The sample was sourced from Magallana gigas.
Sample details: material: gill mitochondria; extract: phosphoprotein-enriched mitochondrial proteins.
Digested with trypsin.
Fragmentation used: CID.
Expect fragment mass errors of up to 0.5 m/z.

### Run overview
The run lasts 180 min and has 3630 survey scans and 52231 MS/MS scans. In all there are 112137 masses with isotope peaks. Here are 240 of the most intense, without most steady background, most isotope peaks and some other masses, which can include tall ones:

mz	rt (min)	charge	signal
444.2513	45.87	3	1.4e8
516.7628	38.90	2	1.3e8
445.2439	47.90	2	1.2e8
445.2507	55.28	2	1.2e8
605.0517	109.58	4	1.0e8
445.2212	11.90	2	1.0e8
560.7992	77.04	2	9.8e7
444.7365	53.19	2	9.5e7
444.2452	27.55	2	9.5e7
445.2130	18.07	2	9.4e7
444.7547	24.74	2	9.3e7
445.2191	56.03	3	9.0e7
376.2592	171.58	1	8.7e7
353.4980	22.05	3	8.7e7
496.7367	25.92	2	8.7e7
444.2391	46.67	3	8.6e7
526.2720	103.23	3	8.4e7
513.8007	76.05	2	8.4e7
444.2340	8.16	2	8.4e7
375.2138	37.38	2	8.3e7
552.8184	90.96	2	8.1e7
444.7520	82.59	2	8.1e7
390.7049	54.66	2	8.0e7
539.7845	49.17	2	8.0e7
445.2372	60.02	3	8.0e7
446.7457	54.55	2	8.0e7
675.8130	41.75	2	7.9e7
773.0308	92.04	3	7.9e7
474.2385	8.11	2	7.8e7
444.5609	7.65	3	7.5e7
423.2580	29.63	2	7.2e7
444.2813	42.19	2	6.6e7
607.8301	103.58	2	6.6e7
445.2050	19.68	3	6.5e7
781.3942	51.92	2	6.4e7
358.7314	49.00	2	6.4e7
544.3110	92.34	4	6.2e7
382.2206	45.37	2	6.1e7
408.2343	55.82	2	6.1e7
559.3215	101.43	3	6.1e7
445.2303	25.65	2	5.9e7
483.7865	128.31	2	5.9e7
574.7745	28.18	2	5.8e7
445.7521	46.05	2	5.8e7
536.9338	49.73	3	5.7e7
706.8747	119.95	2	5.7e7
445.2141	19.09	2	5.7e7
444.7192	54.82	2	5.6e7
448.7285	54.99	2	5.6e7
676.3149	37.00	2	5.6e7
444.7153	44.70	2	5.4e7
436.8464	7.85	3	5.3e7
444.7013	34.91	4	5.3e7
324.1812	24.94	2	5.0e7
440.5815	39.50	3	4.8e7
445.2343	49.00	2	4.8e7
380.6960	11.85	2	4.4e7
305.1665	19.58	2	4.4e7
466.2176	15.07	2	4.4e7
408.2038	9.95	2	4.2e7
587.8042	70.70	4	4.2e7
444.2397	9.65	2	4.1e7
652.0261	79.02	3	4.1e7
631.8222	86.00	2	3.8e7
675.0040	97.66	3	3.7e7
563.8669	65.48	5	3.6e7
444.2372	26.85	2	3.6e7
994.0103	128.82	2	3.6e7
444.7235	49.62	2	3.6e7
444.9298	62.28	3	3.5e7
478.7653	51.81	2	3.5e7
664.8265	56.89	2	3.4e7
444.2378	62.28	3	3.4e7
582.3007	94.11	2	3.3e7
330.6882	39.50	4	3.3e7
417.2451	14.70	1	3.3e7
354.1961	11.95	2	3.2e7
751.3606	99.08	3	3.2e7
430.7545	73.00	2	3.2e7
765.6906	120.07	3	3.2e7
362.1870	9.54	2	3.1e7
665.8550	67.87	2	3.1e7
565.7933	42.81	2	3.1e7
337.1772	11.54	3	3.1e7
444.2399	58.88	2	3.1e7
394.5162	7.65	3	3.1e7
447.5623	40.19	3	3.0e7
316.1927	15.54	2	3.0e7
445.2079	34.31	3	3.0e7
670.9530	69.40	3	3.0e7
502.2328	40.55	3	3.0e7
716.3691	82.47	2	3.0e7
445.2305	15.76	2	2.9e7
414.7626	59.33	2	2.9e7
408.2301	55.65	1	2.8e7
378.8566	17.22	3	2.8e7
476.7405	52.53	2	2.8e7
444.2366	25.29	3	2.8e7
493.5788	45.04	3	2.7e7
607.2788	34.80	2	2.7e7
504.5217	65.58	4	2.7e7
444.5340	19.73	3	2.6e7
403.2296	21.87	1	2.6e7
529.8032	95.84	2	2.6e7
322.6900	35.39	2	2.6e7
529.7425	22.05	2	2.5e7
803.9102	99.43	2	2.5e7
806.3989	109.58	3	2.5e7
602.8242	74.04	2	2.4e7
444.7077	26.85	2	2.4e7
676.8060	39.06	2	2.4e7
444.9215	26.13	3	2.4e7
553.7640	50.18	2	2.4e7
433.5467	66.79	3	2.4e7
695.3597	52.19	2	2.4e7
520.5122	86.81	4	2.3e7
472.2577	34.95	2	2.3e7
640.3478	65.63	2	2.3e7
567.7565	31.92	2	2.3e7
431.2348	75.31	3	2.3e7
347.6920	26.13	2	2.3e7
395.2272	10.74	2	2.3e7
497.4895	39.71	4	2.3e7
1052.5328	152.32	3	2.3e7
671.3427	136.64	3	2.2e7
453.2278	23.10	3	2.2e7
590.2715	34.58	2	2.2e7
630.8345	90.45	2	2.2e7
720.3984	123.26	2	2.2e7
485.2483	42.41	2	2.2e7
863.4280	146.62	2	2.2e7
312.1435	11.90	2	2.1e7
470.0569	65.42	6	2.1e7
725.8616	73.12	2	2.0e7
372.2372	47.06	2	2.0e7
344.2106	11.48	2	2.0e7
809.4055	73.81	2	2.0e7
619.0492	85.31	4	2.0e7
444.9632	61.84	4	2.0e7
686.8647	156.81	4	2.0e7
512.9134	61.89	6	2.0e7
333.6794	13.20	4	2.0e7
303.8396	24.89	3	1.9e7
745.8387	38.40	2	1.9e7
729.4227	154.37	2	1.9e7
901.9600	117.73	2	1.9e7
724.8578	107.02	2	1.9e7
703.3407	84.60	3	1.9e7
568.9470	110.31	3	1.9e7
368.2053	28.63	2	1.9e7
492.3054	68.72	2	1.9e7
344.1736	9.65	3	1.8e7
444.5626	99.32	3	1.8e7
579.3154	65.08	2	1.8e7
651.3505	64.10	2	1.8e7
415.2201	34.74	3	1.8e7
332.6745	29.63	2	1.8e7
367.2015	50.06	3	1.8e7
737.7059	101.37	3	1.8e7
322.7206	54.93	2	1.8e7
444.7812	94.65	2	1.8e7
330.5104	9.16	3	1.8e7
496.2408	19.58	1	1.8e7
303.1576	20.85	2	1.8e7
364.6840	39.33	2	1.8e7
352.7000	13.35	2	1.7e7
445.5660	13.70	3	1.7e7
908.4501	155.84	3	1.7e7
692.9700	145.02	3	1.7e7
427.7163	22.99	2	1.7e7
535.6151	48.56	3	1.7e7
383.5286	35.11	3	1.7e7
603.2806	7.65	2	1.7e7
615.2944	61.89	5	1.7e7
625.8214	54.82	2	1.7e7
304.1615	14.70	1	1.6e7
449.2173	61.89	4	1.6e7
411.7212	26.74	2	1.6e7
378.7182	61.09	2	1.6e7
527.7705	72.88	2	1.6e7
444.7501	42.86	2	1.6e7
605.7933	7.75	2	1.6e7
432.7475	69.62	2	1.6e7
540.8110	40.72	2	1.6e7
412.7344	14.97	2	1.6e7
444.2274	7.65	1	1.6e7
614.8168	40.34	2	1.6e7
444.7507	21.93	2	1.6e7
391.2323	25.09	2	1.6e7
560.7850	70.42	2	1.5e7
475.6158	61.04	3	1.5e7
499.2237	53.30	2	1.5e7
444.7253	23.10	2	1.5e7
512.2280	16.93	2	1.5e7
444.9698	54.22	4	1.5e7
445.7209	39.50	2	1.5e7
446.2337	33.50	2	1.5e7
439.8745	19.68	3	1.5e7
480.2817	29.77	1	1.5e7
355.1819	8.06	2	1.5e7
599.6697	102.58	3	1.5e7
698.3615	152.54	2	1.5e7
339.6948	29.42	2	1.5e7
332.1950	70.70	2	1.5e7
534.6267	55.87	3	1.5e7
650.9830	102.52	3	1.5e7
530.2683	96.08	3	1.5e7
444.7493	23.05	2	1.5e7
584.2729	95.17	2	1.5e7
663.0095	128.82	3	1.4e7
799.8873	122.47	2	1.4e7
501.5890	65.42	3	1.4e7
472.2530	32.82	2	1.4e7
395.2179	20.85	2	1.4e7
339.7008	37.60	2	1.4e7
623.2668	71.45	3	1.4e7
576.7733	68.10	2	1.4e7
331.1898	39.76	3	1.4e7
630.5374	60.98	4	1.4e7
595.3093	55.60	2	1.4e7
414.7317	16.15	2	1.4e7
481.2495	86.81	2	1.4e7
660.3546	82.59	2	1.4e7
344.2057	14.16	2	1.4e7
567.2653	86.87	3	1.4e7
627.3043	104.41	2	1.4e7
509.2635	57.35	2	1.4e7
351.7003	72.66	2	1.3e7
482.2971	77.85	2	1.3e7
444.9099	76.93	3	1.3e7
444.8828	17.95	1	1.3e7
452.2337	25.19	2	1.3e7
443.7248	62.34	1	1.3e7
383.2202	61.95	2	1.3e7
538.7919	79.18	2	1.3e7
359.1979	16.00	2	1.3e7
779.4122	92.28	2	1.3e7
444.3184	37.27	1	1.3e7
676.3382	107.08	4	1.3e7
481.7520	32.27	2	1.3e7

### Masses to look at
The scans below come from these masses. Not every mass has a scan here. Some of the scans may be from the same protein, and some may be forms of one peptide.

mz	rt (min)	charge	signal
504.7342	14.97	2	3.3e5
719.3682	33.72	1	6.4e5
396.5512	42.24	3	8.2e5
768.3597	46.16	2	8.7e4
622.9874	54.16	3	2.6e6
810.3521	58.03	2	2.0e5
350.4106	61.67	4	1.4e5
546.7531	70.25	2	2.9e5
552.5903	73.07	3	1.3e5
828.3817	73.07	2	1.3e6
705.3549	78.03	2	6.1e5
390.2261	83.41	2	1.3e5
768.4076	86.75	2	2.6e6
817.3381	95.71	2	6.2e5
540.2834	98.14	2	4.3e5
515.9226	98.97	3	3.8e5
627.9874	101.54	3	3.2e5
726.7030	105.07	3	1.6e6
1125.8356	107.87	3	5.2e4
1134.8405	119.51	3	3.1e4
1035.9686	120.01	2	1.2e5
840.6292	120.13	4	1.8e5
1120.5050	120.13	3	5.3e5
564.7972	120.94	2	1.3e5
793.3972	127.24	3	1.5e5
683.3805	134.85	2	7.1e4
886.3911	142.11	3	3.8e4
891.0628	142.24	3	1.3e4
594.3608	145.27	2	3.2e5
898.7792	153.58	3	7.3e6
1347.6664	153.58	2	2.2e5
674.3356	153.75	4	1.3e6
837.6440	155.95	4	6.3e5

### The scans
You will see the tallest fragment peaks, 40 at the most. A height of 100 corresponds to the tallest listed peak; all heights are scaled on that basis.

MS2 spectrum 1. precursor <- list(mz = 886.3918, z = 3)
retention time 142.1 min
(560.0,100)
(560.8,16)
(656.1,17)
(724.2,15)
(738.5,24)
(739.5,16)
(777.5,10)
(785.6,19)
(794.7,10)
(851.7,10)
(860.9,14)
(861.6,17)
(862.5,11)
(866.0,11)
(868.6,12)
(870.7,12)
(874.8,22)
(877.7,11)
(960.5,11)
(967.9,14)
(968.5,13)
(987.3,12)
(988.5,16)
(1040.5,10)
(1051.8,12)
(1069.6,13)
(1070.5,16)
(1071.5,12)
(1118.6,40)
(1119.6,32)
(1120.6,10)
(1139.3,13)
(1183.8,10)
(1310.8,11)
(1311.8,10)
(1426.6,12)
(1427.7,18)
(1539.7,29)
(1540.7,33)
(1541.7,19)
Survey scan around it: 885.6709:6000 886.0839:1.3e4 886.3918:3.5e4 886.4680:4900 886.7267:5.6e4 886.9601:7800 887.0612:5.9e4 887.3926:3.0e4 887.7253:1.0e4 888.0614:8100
Peak annotations: 861.6 y8, 1118.6 y10 +PC(+57.02), 560.0 y10++, 967.9 y17++, 1426.6 b12, 1539.7 b13 +I, 862.5 y8 13C, 1119.6 y10 13C, 1540.7 b13 13C
Leading candidate: ALFDYNPEDDDMIPC(+57.02)PQAGVSFR
Match confidence: tentative
Protein: Peripheral plasma membrane protein CASK (A0A8W8IMP1, Magallana gigas), if the peptide is right

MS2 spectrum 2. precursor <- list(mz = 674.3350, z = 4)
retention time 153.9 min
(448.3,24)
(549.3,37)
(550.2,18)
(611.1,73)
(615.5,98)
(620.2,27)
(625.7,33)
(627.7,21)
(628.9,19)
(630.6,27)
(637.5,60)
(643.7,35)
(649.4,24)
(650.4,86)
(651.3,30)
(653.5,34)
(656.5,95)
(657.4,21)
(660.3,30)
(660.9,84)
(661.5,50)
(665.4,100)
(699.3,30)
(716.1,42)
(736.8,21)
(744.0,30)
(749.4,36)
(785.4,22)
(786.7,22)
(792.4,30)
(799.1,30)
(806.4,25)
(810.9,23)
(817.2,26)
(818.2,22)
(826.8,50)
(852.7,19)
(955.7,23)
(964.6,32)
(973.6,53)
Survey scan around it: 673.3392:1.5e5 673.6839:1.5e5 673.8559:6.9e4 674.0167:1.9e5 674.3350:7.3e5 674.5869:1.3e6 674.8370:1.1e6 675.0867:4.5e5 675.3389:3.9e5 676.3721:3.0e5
Peak annotations: 448.3 y3 +C(+57.02)LR, 549.3 y4 +T, 650.4 y5 +T, 749.4 y6 +V, 806.4 y7 +G, 817.2 y15++, 785.4 b15++, 973.6 b19++, 651.3 y5 13C
Leading candidate: LSTPTYGDLNHLVSATMSGVTTC(+57.02)LR
Match confidence: fairly confident
Protein: a variant or close relative of Tubulin beta chain (CGI_10012330, K1R7V7, Magallana gigas)

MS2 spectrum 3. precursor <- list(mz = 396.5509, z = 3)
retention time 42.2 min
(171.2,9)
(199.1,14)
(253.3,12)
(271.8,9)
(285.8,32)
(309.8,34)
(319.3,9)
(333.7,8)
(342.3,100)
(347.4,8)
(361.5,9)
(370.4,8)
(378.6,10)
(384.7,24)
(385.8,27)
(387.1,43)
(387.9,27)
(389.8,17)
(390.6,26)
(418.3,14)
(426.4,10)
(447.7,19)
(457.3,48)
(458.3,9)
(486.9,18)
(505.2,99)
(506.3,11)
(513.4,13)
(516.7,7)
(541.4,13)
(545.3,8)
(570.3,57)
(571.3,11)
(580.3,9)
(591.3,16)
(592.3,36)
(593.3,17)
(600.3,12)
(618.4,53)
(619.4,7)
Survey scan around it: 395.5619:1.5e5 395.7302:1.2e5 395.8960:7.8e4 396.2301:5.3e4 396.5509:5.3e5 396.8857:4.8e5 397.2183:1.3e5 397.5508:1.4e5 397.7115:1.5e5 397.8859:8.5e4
Peak annotations: none made
Leading candidate: not identified

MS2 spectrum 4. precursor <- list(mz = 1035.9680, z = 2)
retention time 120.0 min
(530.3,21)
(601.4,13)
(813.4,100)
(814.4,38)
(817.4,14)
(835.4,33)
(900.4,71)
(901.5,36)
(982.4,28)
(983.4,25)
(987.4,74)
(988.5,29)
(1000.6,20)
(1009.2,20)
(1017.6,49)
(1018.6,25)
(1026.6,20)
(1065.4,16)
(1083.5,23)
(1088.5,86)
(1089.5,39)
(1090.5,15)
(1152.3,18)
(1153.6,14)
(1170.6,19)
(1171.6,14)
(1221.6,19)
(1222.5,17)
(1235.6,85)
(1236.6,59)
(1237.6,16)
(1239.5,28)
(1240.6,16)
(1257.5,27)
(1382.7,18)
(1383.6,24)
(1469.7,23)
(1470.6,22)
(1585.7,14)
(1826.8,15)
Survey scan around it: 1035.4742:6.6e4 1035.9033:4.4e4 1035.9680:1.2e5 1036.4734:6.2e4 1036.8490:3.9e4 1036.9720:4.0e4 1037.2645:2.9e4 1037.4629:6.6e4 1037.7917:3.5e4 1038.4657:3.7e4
Peak annotations: 530.3 y5, 813.4 y8 +PAD, 900.4 y9 +S, 987.4 y10 +S, 1088.5 y11 +T, 1235.6 y12 +F, 1382.7 y13 +F, 1469.7 y14 +S, 601.4 b6, 835.4 b8 +SF, 982.4 b9 +F, 1083.5 b10 +T, 1170.6 b11 +S, 1257.5 b12 +S, 1826.8 b18, 817.4 b8-H2O, 1065.4 b10-H2O, 1239.5 b12-H2O, 1026.6 precursor-H2O++, 814.4 y8 13C, 901.5 y9 13C, 988.5 y10 13C, 1089.5 y11 13C, 1171.6 b11 13C, 1236.6 y12 13C, 1240.6 b12-H2O 13C, 1470.6 y14 13C
Leading candidate: ADEGLDSFFTSSPADQGTPK at M+1
Match confidence: fairly confident
Protein: Leucine-rich repeat-containing protein 16A (CGI_10005776, K1QCS7, Magallana gigas)

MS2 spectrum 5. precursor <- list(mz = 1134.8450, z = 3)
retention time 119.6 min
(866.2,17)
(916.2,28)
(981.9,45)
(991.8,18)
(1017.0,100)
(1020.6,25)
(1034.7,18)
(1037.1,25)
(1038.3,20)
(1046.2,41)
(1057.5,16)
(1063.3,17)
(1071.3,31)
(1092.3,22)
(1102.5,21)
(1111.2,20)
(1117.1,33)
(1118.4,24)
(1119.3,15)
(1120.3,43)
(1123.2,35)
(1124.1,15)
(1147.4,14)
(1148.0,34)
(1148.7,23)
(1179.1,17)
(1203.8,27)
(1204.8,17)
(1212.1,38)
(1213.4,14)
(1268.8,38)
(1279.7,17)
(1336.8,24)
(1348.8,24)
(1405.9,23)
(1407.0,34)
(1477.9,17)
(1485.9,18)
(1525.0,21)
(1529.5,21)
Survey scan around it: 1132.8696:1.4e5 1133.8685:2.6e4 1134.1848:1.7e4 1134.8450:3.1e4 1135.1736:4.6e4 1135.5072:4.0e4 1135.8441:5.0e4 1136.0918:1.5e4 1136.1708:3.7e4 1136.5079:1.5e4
Peak annotations: 1017.0 y21++, 1034.7 b17++, 1120.3 b20++ +GGG, 1336.8 b25++, 1063.3 b18++ or y11
Leading candidate: (+57.02)-ESESC(+57.02)DC(+57.02)LQGFQMTHSLGGGTGSGMGTLLISK
Match confidence: doubtful
Other candidates: ESESC(+57.02)DC(+57.02)LQGFQMTHSLGGGTGSGM(+57.02)GTLLISK (doubtful)
Protein: a variant or close relative of Tubulin beta chain (CGI_10012330, K1R7V7, Magallana gigas), if the peptide is right

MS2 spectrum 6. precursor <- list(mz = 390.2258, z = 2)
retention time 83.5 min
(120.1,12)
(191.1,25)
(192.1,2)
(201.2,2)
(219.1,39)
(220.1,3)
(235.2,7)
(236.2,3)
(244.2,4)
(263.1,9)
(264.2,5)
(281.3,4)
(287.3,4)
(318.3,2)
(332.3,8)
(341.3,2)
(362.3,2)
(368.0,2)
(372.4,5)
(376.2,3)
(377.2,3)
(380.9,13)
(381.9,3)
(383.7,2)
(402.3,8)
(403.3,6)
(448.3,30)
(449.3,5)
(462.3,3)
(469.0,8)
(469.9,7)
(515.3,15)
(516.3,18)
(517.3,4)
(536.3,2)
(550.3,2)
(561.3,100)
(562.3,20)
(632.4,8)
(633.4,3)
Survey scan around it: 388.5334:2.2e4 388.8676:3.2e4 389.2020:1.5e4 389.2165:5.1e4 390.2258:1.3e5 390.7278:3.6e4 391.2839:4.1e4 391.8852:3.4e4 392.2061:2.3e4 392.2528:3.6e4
Peak annotations: 244.2 y2 +PK, 448.3 y4 +FG, 561.3 y5 +I, 281.3 y5++, 632.4 y6 +A, 219.1 b2 +FA, 332.3 b3 +I, 536.3 b5 +FG, 633.4 b6 +P, 191.1 a2, 449.3 y4 13C, 562.3 y5 13C
Leading candidate: FAIFGPK
Match confidence: fairly confident
Protein: E3 ubiquitin-protein ligase (A0A8W8MVM6, Magallana gigas)

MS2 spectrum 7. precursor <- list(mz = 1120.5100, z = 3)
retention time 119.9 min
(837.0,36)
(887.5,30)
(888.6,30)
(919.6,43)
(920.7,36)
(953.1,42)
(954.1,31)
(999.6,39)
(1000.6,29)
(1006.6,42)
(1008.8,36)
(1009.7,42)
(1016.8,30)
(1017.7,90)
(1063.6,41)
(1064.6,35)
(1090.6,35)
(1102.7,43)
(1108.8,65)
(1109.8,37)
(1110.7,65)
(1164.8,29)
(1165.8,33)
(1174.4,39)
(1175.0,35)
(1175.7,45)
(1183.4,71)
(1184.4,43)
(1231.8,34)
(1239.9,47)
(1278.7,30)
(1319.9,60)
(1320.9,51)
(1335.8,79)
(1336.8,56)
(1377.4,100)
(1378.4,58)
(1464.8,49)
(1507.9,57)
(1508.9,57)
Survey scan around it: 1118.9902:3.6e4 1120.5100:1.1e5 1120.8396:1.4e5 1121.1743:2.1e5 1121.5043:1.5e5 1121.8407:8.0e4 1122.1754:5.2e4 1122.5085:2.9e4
Peak annotations: 919.6 y9, 1006.6 y10 +S, 1063.6 y11 +G, 1164.8 y12 +T, 1278.7 y14 +GG, 1335.8 y15 +G, 837.0 y18++ +HSL, 887.5 y19++ +T, 953.1 y20++ +M, 1016.8 y21++ +Q, 1090.6 y22++ +F, 1183.4 y24++ +QG, 1239.9 y25++ +L, 1319.9 y26++ +C(+57.02), 1377.4 y27++ +D, 1507.9 y29++ +SC(+71.04), 1336.8 y15 13C
Leading candidate: ESESC(+71.04)DC(+57.02)LQGFQMTHSLGGGTGSGMGTLLISK
Match confidence: leaning
Protein: a variant or close relative of Tubulin beta chain (CGI_10012330, K1R7V7, Magallana gigas), if the peptide is right

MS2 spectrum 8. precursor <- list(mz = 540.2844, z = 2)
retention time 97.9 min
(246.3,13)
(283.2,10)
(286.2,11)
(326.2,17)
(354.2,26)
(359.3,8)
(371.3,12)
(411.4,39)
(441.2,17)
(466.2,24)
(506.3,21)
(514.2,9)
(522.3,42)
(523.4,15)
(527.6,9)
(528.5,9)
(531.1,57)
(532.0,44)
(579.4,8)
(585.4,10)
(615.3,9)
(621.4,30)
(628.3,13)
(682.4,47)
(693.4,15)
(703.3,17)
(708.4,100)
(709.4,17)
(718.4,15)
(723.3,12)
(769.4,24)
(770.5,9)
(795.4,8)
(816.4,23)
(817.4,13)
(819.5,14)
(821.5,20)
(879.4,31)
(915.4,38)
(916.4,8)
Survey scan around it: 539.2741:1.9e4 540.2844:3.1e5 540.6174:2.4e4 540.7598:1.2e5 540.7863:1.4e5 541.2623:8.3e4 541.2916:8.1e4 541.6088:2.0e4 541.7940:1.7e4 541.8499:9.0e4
Peak annotations: 246.3 y2 +VK, 359.3 y3 +I, 506.3 y4 +F, 621.4 y5 +D, 708.4 y6 +S, 821.5 y7 +I, 411.4 y7++, 354.2 b3-H2O, 441.2 b4-H2O, 703.3 b6-H2O, 816.4 b7-H2O, 915.4 b8-H2O, 531.1 precursor-H2O++, 709.4 y6 13C, 817.4 b7-H2O 13C, 916.4 b8-H2O 13C
Leading candidate: EEISDFIVK
Match confidence: confident
Protein: peptidylprolyl isomerase (CGI_10005346, K1PUI4, Magallana gigas)

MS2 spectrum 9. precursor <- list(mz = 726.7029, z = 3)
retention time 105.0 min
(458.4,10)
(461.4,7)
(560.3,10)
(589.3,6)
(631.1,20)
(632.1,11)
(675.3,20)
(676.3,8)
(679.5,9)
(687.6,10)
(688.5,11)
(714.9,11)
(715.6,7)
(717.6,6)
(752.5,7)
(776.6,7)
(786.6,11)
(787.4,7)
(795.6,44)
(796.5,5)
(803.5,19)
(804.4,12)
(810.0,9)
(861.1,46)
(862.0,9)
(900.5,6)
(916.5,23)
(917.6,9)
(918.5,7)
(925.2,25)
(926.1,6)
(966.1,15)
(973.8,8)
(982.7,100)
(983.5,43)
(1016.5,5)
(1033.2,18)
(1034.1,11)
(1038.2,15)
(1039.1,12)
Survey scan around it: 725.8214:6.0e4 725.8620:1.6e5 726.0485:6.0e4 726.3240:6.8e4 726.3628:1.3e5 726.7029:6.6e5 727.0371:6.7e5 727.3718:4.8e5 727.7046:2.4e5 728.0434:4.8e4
Peak annotations: none made
Leading candidate: unknown

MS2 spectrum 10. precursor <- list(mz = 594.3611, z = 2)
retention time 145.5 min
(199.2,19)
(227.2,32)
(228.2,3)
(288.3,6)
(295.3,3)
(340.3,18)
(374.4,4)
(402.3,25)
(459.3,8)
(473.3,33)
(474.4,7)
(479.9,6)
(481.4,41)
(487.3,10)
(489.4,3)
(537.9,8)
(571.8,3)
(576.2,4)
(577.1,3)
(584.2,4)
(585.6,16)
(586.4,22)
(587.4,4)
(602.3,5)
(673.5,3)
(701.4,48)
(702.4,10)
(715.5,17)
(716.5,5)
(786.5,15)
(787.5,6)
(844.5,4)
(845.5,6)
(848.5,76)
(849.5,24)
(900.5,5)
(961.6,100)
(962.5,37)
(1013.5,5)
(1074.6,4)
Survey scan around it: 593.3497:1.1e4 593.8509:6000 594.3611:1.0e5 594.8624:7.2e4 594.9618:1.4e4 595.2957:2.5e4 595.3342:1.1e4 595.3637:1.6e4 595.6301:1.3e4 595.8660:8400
Peak annotations: none made
Leading candidate: no confident match

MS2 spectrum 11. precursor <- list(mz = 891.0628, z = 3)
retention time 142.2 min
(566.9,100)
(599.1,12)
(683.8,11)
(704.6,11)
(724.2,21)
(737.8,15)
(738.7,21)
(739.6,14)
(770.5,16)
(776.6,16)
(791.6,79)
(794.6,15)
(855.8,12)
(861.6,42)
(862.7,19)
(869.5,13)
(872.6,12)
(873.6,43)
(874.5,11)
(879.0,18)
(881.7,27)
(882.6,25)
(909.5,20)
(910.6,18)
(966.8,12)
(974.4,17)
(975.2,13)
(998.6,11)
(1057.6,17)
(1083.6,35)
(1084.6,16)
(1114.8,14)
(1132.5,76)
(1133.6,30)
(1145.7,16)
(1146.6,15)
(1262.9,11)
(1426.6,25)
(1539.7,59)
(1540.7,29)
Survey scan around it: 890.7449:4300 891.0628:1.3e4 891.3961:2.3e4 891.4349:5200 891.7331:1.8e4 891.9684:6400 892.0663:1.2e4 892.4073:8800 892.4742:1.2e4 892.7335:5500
Peak annotations: 1132.5 y10, 566.9 y10++, 974.4 y17++, 1426.6 b12, 1539.7 b13 +I, 770.5 b13++, 861.6 y8 or y15++, 1133.6 y10 13C, 1540.7 b13 13C
Leading candidate: ALFDYNPEDDDMIPC(+71.04)PQAGVSFR
Match confidence: tentative
Protein: Peripheral plasma membrane protein CASK (A0A8W8IMP1, Magallana gigas), if the peptide is right

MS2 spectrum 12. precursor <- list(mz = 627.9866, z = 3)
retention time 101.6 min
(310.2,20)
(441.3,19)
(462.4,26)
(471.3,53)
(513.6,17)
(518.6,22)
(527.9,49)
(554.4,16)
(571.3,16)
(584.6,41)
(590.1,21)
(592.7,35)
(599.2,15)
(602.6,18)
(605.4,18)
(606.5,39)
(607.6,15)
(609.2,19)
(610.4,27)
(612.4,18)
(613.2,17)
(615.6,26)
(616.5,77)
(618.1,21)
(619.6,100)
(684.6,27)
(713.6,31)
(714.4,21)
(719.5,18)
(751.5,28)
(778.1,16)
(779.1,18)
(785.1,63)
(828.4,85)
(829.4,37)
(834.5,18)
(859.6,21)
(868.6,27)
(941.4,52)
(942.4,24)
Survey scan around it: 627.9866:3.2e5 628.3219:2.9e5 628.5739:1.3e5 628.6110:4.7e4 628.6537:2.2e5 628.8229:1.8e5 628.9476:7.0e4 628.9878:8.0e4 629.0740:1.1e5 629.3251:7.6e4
Peak annotations: 310.2 y2 +YK, 441.3 y3 +M, 554.4 y4 +L, 828.4 y6 +NC(+57.02), 941.4 y7 +L, 868.6 b15++, 612.4 b6-H2O, 778.1 b14-H2O++, 859.6 b15-H2O++, 471.3 b9++ or y7++, 527.9 y8++ or b10++, 829.4 y6 13C, 942.4 y7 13C
Leading candidate: IDKEGSPTLLNC(+57.02)LMYK
Match confidence: confident
Protein: Dolichyl-diphosphooligosaccharide--protein glycosyltransferase subunit STT3A (A0A8W8NHW1, Magallana gigas)

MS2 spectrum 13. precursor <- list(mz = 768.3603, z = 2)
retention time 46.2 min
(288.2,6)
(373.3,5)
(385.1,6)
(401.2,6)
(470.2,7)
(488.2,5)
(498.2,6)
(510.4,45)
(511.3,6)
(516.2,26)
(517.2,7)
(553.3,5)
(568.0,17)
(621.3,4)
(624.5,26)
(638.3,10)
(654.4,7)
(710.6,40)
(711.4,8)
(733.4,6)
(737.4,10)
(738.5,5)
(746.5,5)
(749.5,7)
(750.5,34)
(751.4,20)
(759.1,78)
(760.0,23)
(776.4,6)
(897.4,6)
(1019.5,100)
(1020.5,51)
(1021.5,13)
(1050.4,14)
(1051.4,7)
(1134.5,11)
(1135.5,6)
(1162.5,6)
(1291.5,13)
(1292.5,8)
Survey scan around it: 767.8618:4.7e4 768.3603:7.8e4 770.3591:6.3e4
Peak annotations: 373.3 y3 +TPR, 737.4 y7, 1050.4 y10 +PES, 1134.5 a12, 759.1 precursor-H2O++, 738.5 y7 13C, 1051.4 y10 13C
Leading candidate: GQGIEPESSGGYTPR at M+1
Match confidence: tentative
Protein: Centrosome and spindle pole-associated protein 1 C-terminal domain-containing protein (A0A8W8IS99, Magallana gigas), if the peptide is right

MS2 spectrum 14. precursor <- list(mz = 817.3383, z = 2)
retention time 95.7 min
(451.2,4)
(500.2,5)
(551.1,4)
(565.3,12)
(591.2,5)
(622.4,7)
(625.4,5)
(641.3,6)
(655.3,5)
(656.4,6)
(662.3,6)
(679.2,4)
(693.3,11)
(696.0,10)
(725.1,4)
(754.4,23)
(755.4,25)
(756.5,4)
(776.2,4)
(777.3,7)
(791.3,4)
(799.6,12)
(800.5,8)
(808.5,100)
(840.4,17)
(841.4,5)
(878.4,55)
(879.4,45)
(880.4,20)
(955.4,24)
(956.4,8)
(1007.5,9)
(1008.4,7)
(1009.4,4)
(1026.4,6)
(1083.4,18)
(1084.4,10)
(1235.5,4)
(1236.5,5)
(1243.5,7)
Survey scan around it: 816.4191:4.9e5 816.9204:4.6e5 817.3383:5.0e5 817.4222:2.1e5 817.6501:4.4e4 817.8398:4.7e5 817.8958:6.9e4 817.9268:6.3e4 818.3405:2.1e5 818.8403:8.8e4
Peak annotations: 451.2 y3 +FER, 565.3 y4 +N, 693.3 y5 +Q, 840.4 y6 +F, 955.4 y7 +D, 1026.4 y8 +A, 1083.4 y9 +G, 1243.5 y10 +C(+57.02), 622.4 y10++, 696.0 y11++ +F, 551.1 b4, 679.2 b6 +GA, 591.2 b5-NH3, 662.3 b6-NH3, 776.2 b7-H2O, 777.3 b7-NH3, 808.5 precursor-H2O++, 841.4 y6 13C, 956.4 y7 13C, 1084.4 y9 13C
Leading candidate: QDFC(+57.02)GADFQNFER
Match confidence: confident
Protein: Neuronal membrane glycoprotein M6-b (A0A8W8KJ63, Magallana gigas)

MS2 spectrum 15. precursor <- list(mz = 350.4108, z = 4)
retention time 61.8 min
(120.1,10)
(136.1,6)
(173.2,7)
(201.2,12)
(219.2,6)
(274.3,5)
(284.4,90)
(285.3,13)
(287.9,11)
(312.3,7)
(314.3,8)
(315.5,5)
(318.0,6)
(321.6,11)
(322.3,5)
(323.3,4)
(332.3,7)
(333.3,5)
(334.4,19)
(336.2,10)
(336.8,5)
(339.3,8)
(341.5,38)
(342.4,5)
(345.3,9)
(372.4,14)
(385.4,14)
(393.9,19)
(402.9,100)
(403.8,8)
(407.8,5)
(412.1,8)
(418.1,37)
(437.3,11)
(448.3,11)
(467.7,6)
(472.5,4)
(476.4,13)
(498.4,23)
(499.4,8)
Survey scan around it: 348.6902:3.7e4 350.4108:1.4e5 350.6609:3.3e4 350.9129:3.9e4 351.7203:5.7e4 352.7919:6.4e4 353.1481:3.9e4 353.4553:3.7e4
Peak annotations: 274.3 y2 +VR, 437.3 y3 +Y, 287.9 y4++ +H, 345.3 y5++ +D, 402.9 y6++ +D, 476.4 y7++ +F, 372.4 y8+++ +Y, 418.1 y9+++ +H, 448.3 b3 +FHY, 120.1 immonium F, 136.1 immonium Y
Leading candidate: FHYFDDHYVR
Match confidence: confident
Protein: Sodium/hydrogen exchanger (A0A8W8IUB7, Magallana gigas)

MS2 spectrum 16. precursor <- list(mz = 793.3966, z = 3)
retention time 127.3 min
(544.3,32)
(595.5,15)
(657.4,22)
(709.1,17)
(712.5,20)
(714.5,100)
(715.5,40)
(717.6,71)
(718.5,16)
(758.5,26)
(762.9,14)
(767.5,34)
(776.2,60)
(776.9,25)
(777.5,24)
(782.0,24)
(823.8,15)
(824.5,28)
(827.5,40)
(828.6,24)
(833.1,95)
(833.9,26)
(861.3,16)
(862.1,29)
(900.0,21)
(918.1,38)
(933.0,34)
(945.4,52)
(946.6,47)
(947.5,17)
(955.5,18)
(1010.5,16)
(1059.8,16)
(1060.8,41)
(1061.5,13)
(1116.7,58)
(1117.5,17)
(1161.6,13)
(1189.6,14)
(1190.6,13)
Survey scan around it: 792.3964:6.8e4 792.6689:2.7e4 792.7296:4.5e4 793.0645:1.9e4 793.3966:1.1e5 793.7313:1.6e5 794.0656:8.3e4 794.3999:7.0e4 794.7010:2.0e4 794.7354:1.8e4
Peak annotations: 544.3 y5, 657.4 y6 +I, 714.5 y7 +G, 827.5 y8 +L, 955.5 y9 +Q, 717.6 y13++, 945.4 b9, 712.5 b13++, 776.2 b14++ +Q, 833.1 b15++ +L, 861.3 b16++ +G, 918.1 b17++ +I, 1010.5 b19++ +GQ, 1116.7 b21++ +VI, 767.5 b14-H2O++, 595.5 y11++ or b11++, 1189.6 b11 or y11, 715.5 y7 13C, 828.6 y8 13C
Leading candidate: FDSSADHGQPFSFQLGIGQVIK
Match confidence: confident
Protein: peptidylprolyl isomerase (CGI_10005346, K1PUI4, Magallana gigas)

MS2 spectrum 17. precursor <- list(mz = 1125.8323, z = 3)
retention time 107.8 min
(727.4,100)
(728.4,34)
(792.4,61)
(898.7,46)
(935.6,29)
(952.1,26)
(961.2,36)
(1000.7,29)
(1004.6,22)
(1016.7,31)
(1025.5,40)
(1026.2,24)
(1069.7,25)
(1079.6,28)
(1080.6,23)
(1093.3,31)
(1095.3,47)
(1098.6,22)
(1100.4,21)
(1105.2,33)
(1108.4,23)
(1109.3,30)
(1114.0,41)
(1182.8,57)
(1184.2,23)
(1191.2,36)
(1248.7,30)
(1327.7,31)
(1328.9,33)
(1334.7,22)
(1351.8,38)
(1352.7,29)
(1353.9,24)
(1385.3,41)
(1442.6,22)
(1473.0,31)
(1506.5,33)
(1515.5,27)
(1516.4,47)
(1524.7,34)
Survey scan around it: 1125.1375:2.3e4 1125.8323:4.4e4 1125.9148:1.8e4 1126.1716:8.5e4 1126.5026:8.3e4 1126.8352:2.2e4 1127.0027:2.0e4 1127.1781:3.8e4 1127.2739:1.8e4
Peak annotations: 935.6 y9, 1079.6 y11 +GS, 1351.8 y15, 961.2 y20++, 1025.5 y21++ +Q, 1191.2 y24++ +QGF, 1385.3 y27++ +DC(+57.02)L, 1515.5 b29++, 1334.7 y15-NH3, 952.1 y20-H2O++, 1098.6 b20++ or y22++, 1327.7 y26++ or b11, 1080.6 y11 13C, 1352.7 y15 13C
Leading candidate: ESESC(+71.04)DC(+57.02)LQGFQMTHSLGGGTGSGM(+15.99)GTLLISK
Match confidence: doubtful
Protein: a variant or close relative of Tubulin beta chain (CGI_10012330, K1R7V7, Magallana gigas), if the peptide is right

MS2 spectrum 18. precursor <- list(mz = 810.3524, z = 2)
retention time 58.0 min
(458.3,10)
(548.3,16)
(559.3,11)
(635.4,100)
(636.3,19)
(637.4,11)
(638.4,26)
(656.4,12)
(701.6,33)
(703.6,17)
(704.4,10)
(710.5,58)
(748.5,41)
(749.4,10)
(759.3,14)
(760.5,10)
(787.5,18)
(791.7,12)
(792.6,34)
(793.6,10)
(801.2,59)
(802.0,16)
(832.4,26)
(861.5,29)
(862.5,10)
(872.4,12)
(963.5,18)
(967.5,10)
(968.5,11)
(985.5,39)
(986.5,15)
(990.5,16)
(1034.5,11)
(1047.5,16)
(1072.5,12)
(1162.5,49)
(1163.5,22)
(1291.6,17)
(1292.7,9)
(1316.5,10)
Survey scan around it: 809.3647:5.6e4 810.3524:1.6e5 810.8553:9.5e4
Peak annotations: 548.3 y4, 635.4 y5 +S, 748.5 y6 +L, 861.5 y7 +L, 990.5 y8 +E, 1047.5 y9 +G, 1162.5 y10 +N(+0.98), 1291.6 y11 +E, 710.5 y12++ +Q, 458.3 b4, 759.3 b7 +N(+0.98)GE, 872.4 b8 +L, 985.5 b9 +L, 1072.5 b10 +S, 1316.5 b12 +ED, 967.5 b9-H2O, 968.5 b9-NH3, 801.2 precursor-H2O++, 636.3 y5 13C, 749.4 y6 13C, 862.5 y7 13C, 986.5 b9 13C, 1163.5 y10 13C, 1292.7 y11 13C
Leading candidate: AEQEN(+0.98)GELLSEDER
Match confidence: confident
Protein: Neuronal membrane glycoprotein M6-b (A0A8W8KJ63, Magallana gigas)

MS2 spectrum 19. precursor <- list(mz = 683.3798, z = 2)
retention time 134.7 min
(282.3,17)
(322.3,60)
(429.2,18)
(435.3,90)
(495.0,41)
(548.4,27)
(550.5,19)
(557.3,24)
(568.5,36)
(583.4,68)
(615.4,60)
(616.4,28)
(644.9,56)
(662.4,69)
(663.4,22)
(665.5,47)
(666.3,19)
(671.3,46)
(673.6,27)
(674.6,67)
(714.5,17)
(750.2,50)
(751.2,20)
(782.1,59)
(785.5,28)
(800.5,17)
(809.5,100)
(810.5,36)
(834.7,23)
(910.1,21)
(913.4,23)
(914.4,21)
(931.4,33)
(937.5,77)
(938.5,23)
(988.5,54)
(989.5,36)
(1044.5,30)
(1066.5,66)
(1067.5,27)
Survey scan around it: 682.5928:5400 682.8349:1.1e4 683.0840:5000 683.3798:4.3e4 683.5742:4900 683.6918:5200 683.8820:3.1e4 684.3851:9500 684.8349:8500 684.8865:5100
Peak annotations: 322.3 y2 +FR, 435.3 y3 +L, 548.4 y4 +I, 662.4 y5 +N, 809.5 y6 +F, 937.5 y7 +Q, 1066.5 y8 +E, 583.4 y9++ +V, 429.2 b4, 557.3 b5 +Q, 931.4 b8 +FNI, 1044.5 b9 +L, 282.3 b3-H2O, 800.5 b7-H2O, 913.4 b8-H2O, 674.6 precursor-H2O++, 663.4 y5 13C, 810.5 y6 13C, 938.5 y7 13C, 1067.5 y8 13C
Leading candidate: LSVEQFNILFR
Match confidence: confident
Protein: Dolichyl-diphosphooligosaccharide--protein glycosyltransferase subunit STT3A (A0A8W8NHW1, Magallana gigas)

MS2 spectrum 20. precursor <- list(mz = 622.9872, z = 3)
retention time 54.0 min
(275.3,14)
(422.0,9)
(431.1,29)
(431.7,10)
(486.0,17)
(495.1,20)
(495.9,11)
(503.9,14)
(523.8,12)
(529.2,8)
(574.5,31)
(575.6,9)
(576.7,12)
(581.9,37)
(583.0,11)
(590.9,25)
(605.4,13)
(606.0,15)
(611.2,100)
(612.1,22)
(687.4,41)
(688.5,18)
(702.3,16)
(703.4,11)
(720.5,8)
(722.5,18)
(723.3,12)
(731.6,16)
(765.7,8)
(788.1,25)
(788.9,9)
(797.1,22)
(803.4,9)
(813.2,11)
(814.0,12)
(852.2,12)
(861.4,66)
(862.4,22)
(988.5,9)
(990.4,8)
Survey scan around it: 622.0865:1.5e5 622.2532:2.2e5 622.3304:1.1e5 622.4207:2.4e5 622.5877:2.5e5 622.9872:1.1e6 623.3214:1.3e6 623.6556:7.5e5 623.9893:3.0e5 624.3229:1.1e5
Peak annotations: 275.3 y3 +GAK, 687.4 y7, 861.4 y8 +C(+71.04), 523.8 y10++ +GQ, 574.5 y11++ +T, 813.2 y15++, 720.5 b6, 503.9 b9++ +TGQ, 590.9 b10++ +C(+71.04), 797.1 b14++, 702.3 b6-H2O, 803.4 b7-H2O, 988.5 b9-H2O, 581.9 b10-H2O++, 731.6 b13-H2O++, 788.1 b14-H2O++, 688.5 y7 13C, 862.4 y8 13C
Leading candidate: EIVHLQTGQC(+71.04)GNQIGAK
Match confidence: tentative
Protein: a variant or close relative of Tubulin beta chain (CGI_10012330, K1R7V7, Magallana gigas), if the peptide is right

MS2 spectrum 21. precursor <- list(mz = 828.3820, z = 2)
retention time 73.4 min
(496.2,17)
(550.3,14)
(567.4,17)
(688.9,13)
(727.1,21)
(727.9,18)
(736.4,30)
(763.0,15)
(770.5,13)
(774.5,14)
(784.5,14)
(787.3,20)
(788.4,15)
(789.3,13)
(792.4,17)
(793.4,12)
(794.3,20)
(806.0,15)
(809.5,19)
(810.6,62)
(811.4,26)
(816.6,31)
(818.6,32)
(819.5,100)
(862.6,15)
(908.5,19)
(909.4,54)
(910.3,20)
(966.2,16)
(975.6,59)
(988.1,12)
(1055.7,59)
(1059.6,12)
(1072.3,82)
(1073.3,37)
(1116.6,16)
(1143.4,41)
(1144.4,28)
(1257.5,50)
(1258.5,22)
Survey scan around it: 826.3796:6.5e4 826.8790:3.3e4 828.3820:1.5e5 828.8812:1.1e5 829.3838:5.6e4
Peak annotations: 550.3 y5, 794.3 y7 +DE, 909.4 y8 +D, 1072.3 y9 +Y, 1143.4 y10 +A, 1257.5 y11 +N, 736.4 y13++ +TL, 763.0 y14-H2O++, 496.2 b5-NH3, 567.4 b6-NH3, 819.5 precursor-H2O++, 910.3 y8 13C, 1073.3 y9 13C, 1144.4 y10 13C, 1258.5 y11 13C
Leading candidate: IATLNAYDDEMANSK
Match confidence: confident
Protein: Neuronal membrane glycoprotein M6-b (A0A8W8KJ63, Magallana gigas)

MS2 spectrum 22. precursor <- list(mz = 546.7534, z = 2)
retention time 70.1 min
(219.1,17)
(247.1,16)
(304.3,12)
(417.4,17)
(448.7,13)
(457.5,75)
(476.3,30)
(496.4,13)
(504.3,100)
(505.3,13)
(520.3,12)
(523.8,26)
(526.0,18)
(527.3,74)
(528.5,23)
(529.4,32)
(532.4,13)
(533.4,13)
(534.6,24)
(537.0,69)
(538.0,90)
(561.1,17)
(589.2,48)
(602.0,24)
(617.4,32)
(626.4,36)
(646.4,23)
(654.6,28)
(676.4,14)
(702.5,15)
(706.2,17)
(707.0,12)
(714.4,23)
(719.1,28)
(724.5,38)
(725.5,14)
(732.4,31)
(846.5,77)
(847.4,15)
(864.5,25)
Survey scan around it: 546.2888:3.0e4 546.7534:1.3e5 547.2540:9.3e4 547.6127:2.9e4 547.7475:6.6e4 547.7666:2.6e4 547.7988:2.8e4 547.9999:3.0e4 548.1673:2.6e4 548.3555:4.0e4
Peak annotations: 304.3 y2 +ER, 417.4 y3 +L, 504.3 y4 +S, 617.4 y5 +I, 732.4 y6 +D, 846.5 y7 +N, 247.1 b2 +DM, 476.3 b4 +ND, 589.2 b5 +I, 676.4 b6 +S, 714.4 y6-H2O, 219.1 a2, 538.0 precursor-H2O++, 505.3 y4 13C, 847.4 y7 13C
Leading candidate: DMNDISLER
Match confidence: confident
Protein: Peripheral plasma membrane protein CASK (A0A8W8IMP1, Magallana gigas)

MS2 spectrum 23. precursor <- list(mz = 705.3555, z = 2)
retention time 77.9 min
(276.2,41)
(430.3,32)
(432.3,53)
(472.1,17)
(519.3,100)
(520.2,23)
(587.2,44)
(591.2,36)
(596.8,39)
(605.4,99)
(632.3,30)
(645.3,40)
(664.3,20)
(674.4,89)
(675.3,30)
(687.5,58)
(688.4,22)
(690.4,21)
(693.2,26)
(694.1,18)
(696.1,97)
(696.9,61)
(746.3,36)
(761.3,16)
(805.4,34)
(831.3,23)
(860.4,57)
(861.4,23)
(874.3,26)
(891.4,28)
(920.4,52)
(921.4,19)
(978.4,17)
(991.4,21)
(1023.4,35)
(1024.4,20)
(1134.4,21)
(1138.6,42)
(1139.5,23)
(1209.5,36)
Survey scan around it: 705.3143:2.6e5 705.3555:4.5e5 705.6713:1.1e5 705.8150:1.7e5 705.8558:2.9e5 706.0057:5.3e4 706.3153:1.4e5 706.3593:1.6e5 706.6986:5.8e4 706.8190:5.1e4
Peak annotations: 276.2 y2 +TR, 432.3 y4 +GV, 519.3 y5 +S, 632.3 y6 +L, 746.3 y7 +N, 860.4 y8 +N, 1023.4 y9 +Y, 1138.6 y10 +D, 1209.5 y11 +A, 605.4 y11++, 664.3 b6, 891.4 b8 +NL, 978.4 b9 +S, 1134.4 b11 +GV, 761.3 b7-NH3, 874.3 b8-NH3, 696.1 precursor-H2O++, 520.2 y5 13C, 861.4 y8 13C, 1024.4 y9 13C, 1139.5 y10 13C
Leading candidate: SLADYNNLSGVTR
Match confidence: confident
Protein: 28S ribosomal protein S14, mitochondrial (CGI_10012469, K1QGS3, Magallana gigas)

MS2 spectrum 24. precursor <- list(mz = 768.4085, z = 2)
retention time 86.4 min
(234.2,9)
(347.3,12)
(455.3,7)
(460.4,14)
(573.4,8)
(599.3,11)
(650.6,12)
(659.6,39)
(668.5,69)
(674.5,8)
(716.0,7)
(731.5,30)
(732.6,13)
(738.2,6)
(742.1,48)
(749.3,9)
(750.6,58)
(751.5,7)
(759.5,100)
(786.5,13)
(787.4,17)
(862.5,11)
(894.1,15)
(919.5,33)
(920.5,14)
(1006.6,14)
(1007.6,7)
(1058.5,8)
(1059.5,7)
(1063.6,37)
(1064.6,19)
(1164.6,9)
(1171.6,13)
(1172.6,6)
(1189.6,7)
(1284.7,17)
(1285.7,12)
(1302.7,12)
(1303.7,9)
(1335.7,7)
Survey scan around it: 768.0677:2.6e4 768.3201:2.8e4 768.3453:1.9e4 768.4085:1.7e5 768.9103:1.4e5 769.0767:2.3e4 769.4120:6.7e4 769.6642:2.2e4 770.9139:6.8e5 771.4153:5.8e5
Peak annotations: 234.2 y2 +SK, 347.3 y3 +I, 573.4 y5 +LL, 674.5 y6 +T, 731.5 y7 +G, 862.5 y8 +M, 919.5 y9 +G, 1006.6 y10 +S, 1063.6 y11 +G, 1164.6 y12 +T, 1335.7 y15 +GGG, 668.5 y15++, 1189.6 b14, 1302.7 b15 +I, 659.6 y15-H2O++, 716.0 y16-H2O++, 455.3 b6-H2O, 599.3 b8-H2O, 787.4 b10-H2O, 1058.5 b13-H2O, 1171.6 b14-H2O, 1284.7 b15-H2O, 460.4 y4 or y9++, 759.5 precursor-H2O++, 732.6 y7 13C, 920.5 y9 13C, 1007.6 y10 13C, 1059.5 b13-H2O 13C, 1064.6 y11 13C, 1285.7 b15-H2O 13C, 1303.7 b15 13C
Leading candidate: SLGGGTGSGMGTLLISK
Match confidence: confident
Protein: Tubulin beta chain (CGI_10012330, K1R7V7, Magallana gigas)

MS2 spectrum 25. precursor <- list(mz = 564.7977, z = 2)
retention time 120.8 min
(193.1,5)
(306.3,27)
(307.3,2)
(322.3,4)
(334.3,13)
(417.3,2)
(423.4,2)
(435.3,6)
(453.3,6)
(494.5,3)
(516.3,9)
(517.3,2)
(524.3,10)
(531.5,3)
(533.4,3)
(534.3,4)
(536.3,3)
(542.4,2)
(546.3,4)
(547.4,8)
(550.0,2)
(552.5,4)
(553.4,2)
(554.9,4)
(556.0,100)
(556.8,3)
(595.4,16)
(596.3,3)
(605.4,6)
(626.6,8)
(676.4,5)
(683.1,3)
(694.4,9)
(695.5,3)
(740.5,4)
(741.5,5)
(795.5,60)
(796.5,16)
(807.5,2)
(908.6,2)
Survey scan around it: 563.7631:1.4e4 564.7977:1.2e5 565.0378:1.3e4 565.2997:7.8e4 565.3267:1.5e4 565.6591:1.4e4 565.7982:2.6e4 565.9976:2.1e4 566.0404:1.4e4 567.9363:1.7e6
Peak annotations: 322.3 y2 +FR, 453.3 y3 +M, 524.3 y4 +A, 595.4 y5 +A, 694.4 y6 +V, 795.5 y7 +T, 908.6 y8 +L, 334.3 b2 +(+57.02)-YL, 534.3 b4 +TV, 605.4 b5 +A, 676.4 b6 +A, 807.5 b7 +M, 417.3 b3-H2O, 516.3 b4-H2O, 193.1 a1, 306.3 a2, 556.0 precursor-H2O++, 596.3 y5 13C, 695.5 y6 13C, 796.5 y7 13C
Leading candidate: (+57.02)-YLTVAAMFR
Match confidence: fairly confident
Protein: Tubulin beta chain (CGI_10012330, K1R7V7, Magallana gigas)

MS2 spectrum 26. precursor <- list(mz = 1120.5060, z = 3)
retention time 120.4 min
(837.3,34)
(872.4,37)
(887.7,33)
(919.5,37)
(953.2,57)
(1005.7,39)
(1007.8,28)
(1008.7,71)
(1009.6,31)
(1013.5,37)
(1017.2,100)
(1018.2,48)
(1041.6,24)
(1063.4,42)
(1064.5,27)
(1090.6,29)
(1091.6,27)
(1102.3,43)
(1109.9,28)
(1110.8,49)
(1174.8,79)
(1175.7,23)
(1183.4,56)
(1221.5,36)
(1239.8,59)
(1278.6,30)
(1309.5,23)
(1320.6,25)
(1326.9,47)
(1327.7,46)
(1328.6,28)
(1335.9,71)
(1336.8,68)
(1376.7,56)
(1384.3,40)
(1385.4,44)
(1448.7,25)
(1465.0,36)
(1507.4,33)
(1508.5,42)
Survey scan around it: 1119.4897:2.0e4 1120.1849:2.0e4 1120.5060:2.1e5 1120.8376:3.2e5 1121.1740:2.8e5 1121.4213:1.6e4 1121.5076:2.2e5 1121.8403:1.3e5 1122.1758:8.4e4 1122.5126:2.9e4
Compared with scan 24, the neutral mass is about 1823.69 Da heavier. Shared peaks include that scan's y9, y11 and y15.
Peak annotations: 919.5 y9, 1063.4 y11 +GS, 1221.5 y13 +GT, 1278.6 y14 +G, 1335.9 y15 +G, 1448.7 y16 +L, 837.3 y18++ +HS, 887.7 y19++ +T, 953.2 y20++ +M, 1017.2 y21++ +Q, 1090.6 y22++ +F, 1183.4 y24++ +QG, 1239.8 y25++ +L, 1326.9 y26++ +C(+71.04), 1384.3 y27++ +D, 1005.7 y29+++ +SC(+57.02), 1327.7 b11, 1041.6 b18++, 1507.4 b29++, 1309.5 b11-H2O, 1064.5 y11 13C, 1328.6 b11 13C, 1336.8 y15 13C
Leading candidate: ESESC(+57.02)DC(+71.04)LQGFQMTHSLGGGTGSGMGTLLISK
Match confidence: fairly confident
Protein: a variant or close relative of Tubulin beta chain (CGI_10012330, K1R7V7, Magallana gigas)

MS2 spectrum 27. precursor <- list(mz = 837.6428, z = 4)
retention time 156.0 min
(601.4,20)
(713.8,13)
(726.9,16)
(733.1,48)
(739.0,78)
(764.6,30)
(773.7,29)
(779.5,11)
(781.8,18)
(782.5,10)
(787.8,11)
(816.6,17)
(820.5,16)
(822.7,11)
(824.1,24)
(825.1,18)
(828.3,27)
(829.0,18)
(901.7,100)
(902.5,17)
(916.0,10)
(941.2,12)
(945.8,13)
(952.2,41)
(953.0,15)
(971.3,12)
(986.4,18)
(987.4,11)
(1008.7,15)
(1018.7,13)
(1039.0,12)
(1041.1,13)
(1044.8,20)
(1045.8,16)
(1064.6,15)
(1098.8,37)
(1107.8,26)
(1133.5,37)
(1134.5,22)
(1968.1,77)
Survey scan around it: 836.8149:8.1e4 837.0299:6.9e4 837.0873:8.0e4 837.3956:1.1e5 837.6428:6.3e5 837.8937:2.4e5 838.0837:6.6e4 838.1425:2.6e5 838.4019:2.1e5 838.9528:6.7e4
Peak annotations: 986.4 y8, 901.7 y15++, 601.4 y15+++, 952.2 y16++ +T, 1008.7 y17++ +L, 1107.8 y19++ +PT, 739.0 y19+++, 787.8 y20+++ +F, 1044.8 y26+++, 822.7 b14++, 1098.8 y19-H2O++
Leading candidate: N(+0.98)TVEHIYEFPTLTPDEVEDMISHPFETR
Match confidence: tentative
Other candidates: NTVEHIYEFPTLTPDEVEDMISHPFETR at M+1 (doubtful)
Protein: GMP_PDE_delta domain-containing protein (CGI_10025677, K1S270, Magallana gigas), if the peptide is right

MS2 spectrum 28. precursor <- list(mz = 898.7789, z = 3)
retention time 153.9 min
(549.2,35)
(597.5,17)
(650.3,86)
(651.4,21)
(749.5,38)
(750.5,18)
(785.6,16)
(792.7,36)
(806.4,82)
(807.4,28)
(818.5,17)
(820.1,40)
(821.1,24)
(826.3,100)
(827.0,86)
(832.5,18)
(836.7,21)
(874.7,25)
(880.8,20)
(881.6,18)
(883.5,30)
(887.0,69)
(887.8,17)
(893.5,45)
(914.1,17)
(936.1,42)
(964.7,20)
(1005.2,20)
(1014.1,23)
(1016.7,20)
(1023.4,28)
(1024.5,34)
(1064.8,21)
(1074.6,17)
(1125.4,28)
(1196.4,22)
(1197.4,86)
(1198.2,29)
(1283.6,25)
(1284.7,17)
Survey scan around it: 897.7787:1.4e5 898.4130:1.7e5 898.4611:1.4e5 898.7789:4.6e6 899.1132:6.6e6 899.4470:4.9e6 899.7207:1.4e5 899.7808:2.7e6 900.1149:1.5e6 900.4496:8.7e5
The same neutral mass as scan 2, in a different charge state and at about the same time. Shared peaks include that scan's b15++, y4, y5, y6 and y7.
Peak annotations: 549.2 y4, 650.3 y5 +T, 749.5 y6 +V, 806.4 y7 +G, 893.5 y8 +S, 1024.5 y9 +M, 1283.6 y12 +SAT, 1016.7 y19++, 1197.4 y22++ +PTY, 832.5 y23+++ +T, 785.6 b15++, 1023.4 b20++, 827.0 b16-H2O++, 936.1 b18-H2O++, 964.7 b19-H2O++, 1014.1 b20-H2O++, 651.4 y5 13C, 750.5 y6 13C, 807.4 y7 13C, 1284.7 y12 13C
Leading candidate: LSTPTYGDLNHLVSATMSGVTTC(+57.02)LR
Match confidence: fairly confident
Protein: a variant or close relative of Tubulin beta chain (CGI_10012330, K1R7V7, Magallana gigas)

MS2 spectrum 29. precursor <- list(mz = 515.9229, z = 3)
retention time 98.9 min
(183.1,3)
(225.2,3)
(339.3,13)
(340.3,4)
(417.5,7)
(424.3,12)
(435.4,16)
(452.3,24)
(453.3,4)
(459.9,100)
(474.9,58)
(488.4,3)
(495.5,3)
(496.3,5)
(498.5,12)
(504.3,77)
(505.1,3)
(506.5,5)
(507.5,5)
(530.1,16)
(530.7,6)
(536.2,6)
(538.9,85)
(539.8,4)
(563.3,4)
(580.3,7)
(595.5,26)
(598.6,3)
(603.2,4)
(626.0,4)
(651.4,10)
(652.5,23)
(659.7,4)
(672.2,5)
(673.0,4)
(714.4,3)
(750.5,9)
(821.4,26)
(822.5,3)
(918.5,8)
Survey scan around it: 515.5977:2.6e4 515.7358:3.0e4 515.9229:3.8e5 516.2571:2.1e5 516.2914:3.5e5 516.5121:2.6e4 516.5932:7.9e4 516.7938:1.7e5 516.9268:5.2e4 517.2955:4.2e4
Peak annotations: 417.5 y7++, 474.9 y8++ +D, 538.9 y9++ +Q, 595.5 y10++ +L, 652.5 y11++ +N, 435.4 y11+++, 488.4 b8++, 225.2 b2-H2O, 339.3 b3-H2O, 452.3 b4-H2O, 580.3 b5-H2O, 530.1 y9-H2O++ or y9-NH3++
Leading candidate: ELNLQDFDHLSSK
Match confidence: fairly confident
Protein: Leucine-rich repeat-containing protein 16A (CGI_10005776, K1QCS7, Magallana gigas)

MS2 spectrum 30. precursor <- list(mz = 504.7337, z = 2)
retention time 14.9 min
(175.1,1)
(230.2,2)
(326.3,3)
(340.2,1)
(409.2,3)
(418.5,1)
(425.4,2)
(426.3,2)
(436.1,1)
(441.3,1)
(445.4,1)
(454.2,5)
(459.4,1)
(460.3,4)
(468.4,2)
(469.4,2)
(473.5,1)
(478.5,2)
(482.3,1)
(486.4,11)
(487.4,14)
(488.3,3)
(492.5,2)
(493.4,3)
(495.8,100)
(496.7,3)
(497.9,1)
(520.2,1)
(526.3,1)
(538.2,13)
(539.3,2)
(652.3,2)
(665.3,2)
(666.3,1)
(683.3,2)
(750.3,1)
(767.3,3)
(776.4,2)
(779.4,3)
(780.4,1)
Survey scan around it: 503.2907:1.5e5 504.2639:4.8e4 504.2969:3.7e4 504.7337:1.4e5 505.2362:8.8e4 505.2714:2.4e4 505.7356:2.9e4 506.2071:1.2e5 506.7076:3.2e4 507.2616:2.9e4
Peak annotations: none made
Leading candidate: no confident match

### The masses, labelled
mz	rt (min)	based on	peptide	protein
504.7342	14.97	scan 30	unknown	-
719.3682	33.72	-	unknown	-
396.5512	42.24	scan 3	unknown	-
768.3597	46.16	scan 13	GQGIEPESSGGYTPR at M+1 (only a guess)	Centrosome and spindle pole-associated protein 1 C-terminal domain-containing protein (A0A8W8IS99), if the peptide is right
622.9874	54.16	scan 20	EIVHLQTGQC(+71.04)GNQIGAK (only a guess)	a variant or close relative of Tubulin beta chain (K1R7V7), if the peptide is right
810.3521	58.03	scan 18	AEQEN(+0.98)GELLSEDER	Neuronal membrane glycoprotein M6-b (A0A8W8KJ63)
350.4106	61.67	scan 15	FHYFDDHYVR	Sodium/hydrogen exchanger (A0A8W8IUB7)
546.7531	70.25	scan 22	DMNDISLER	Peripheral plasma membrane protein CASK (A0A8W8IMP1)
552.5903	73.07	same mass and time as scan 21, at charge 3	IATLNAYDDEMANSK	Neuronal membrane glycoprotein M6-b (A0A8W8KJ63)
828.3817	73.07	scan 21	IATLNAYDDEMANSK	Neuronal membrane glycoprotein M6-b (A0A8W8KJ63)
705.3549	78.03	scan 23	SLADYNNLSGVTR	28S ribosomal protein S14, mitochondrial (K1QGS3)
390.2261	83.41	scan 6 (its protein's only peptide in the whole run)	FAIFGPK	E3 ubiquitin-protein ligase (A0A8W8MVM6) (rests on one peptide)
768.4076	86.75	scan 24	SLGGGTGSGMGTLLISK	Tubulin beta chain (K1R7V7)
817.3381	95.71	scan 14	QDFC(+57.02)GADFQNFER	Neuronal membrane glycoprotein M6-b (A0A8W8KJ63)
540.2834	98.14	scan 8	EEISDFIVK	peptidylprolyl isomerase (K1PUI4)
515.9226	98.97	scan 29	ELNLQDFDHLSSK	Leucine-rich repeat-containing protein 16A (K1QCS7)
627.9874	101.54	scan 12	IDKEGSPTLLNC(+57.02)LMYK	Dolichyl-diphosphooligosaccharide--protein glycosyltransferase subunit STT3A (A0A8W8NHW1)
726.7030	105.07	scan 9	unknown	-
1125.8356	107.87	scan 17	ESESC(+71.04)DC(+57.02)LQGFQMTHSLGGGTGSGM(+15.99)GTLLISK (only a guess)	a variant or close relative of Tubulin beta chain (K1R7V7), if the peptide is right
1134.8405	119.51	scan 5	(+57.02)-ESESC(+57.02)DC(+57.02)LQGFQMTHSLGGGTGSGMGTLLISK (only a guess)	a variant or close relative of Tubulin beta chain (K1R7V7), if the peptide is right
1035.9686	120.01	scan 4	ADEGLDSFFTSSPADQGTPK at M+1	Leucine-rich repeat-containing protein 16A (K1QCS7)
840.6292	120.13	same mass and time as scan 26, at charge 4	ESESC(+57.02)DC(+71.04)LQGFQMTHSLGGGTGSGMGTLLISK	a variant or close relative of Tubulin beta chain (K1R7V7)
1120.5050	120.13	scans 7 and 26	ESESC(+57.02)DC(+71.04)LQGFQMTHSLGGGTGSGMGTLLISK	a variant or close relative of Tubulin beta chain (K1R7V7)
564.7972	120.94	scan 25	(+57.02)-YLTVAAMFR	Tubulin beta chain (K1R7V7)
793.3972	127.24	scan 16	FDSSADHGQPFSFQLGIGQVIK	peptidylprolyl isomerase (K1PUI4)
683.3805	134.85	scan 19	LSVEQFNILFR	Dolichyl-diphosphooligosaccharide--protein glycosyltransferase subunit STT3A (A0A8W8NHW1)
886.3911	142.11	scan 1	ALFDYNPEDDDMIPC(+57.02)PQAGVSFR (uncertain)	Peripheral plasma membrane protein CASK (A0A8W8IMP1), if the peptide is right
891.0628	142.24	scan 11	ALFDYNPEDDDMIPC(+71.04)PQAGVSFR (only a guess)	Peripheral plasma membrane protein CASK (A0A8W8IMP1), if the peptide is right
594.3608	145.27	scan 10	unknown	-
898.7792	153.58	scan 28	LSTPTYGDLNHLVSATMSGVTTC(+57.02)LR	a variant or close relative of Tubulin beta chain (K1R7V7)
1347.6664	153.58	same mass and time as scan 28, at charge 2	LSTPTYGDLNHLVSATMSGVTTC(+57.02)LR	a variant or close relative of Tubulin beta chain (K1R7V7)
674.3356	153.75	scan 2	LSTPTYGDLNHLVSATMSGVTTC(+57.02)LR	a variant or close relative of Tubulin beta chain (K1R7V7)
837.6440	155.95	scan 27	N(+0.98)TVEHIYEFPTLTPDEVEDMISHPFETR (uncertain)	GMP_PDE_delta domain-containing protein (K1S270), if the peptide is right

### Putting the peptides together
- Scans 2, 24, 25, 26 and 28: 4 peptides of Tubulin beta chain (CGI_10012330, K1R7V7, Magallana gigas) or of its close relatives. Scans 5, 7, 17 and 20 may belong here too.
- Scans 4 and 29: 2 peptides of Leucine-rich repeat-containing protein 16A (CGI_10005776, K1QCS7, Magallana gigas). These scans cover residues 242-254 and 1080-1099 of its 1659 residues.
- Scans 8 and 16: 2 peptides of peptidylprolyl isomerase (CGI_10005346, K1PUI4, Magallana gigas). These scans cover residues 61-82 and 155-163 of its 243 residues.
- Scans 12 and 19: 2 peptides of Dolichyl-diphosphooligosaccharide--protein glycosyltransferase subunit STT3A (A0A8W8NHW1, Magallana gigas). These scans cover residues 297-307 and 634-649 of its 710 residues.
- Scans 14, 18 and 21: 3 peptides of Neuronal membrane glycoprotein M6-b (A0A8W8KJ63, Magallana gigas). These scans cover residues 12-25, 207-219 and 261-275 of its 369 residues.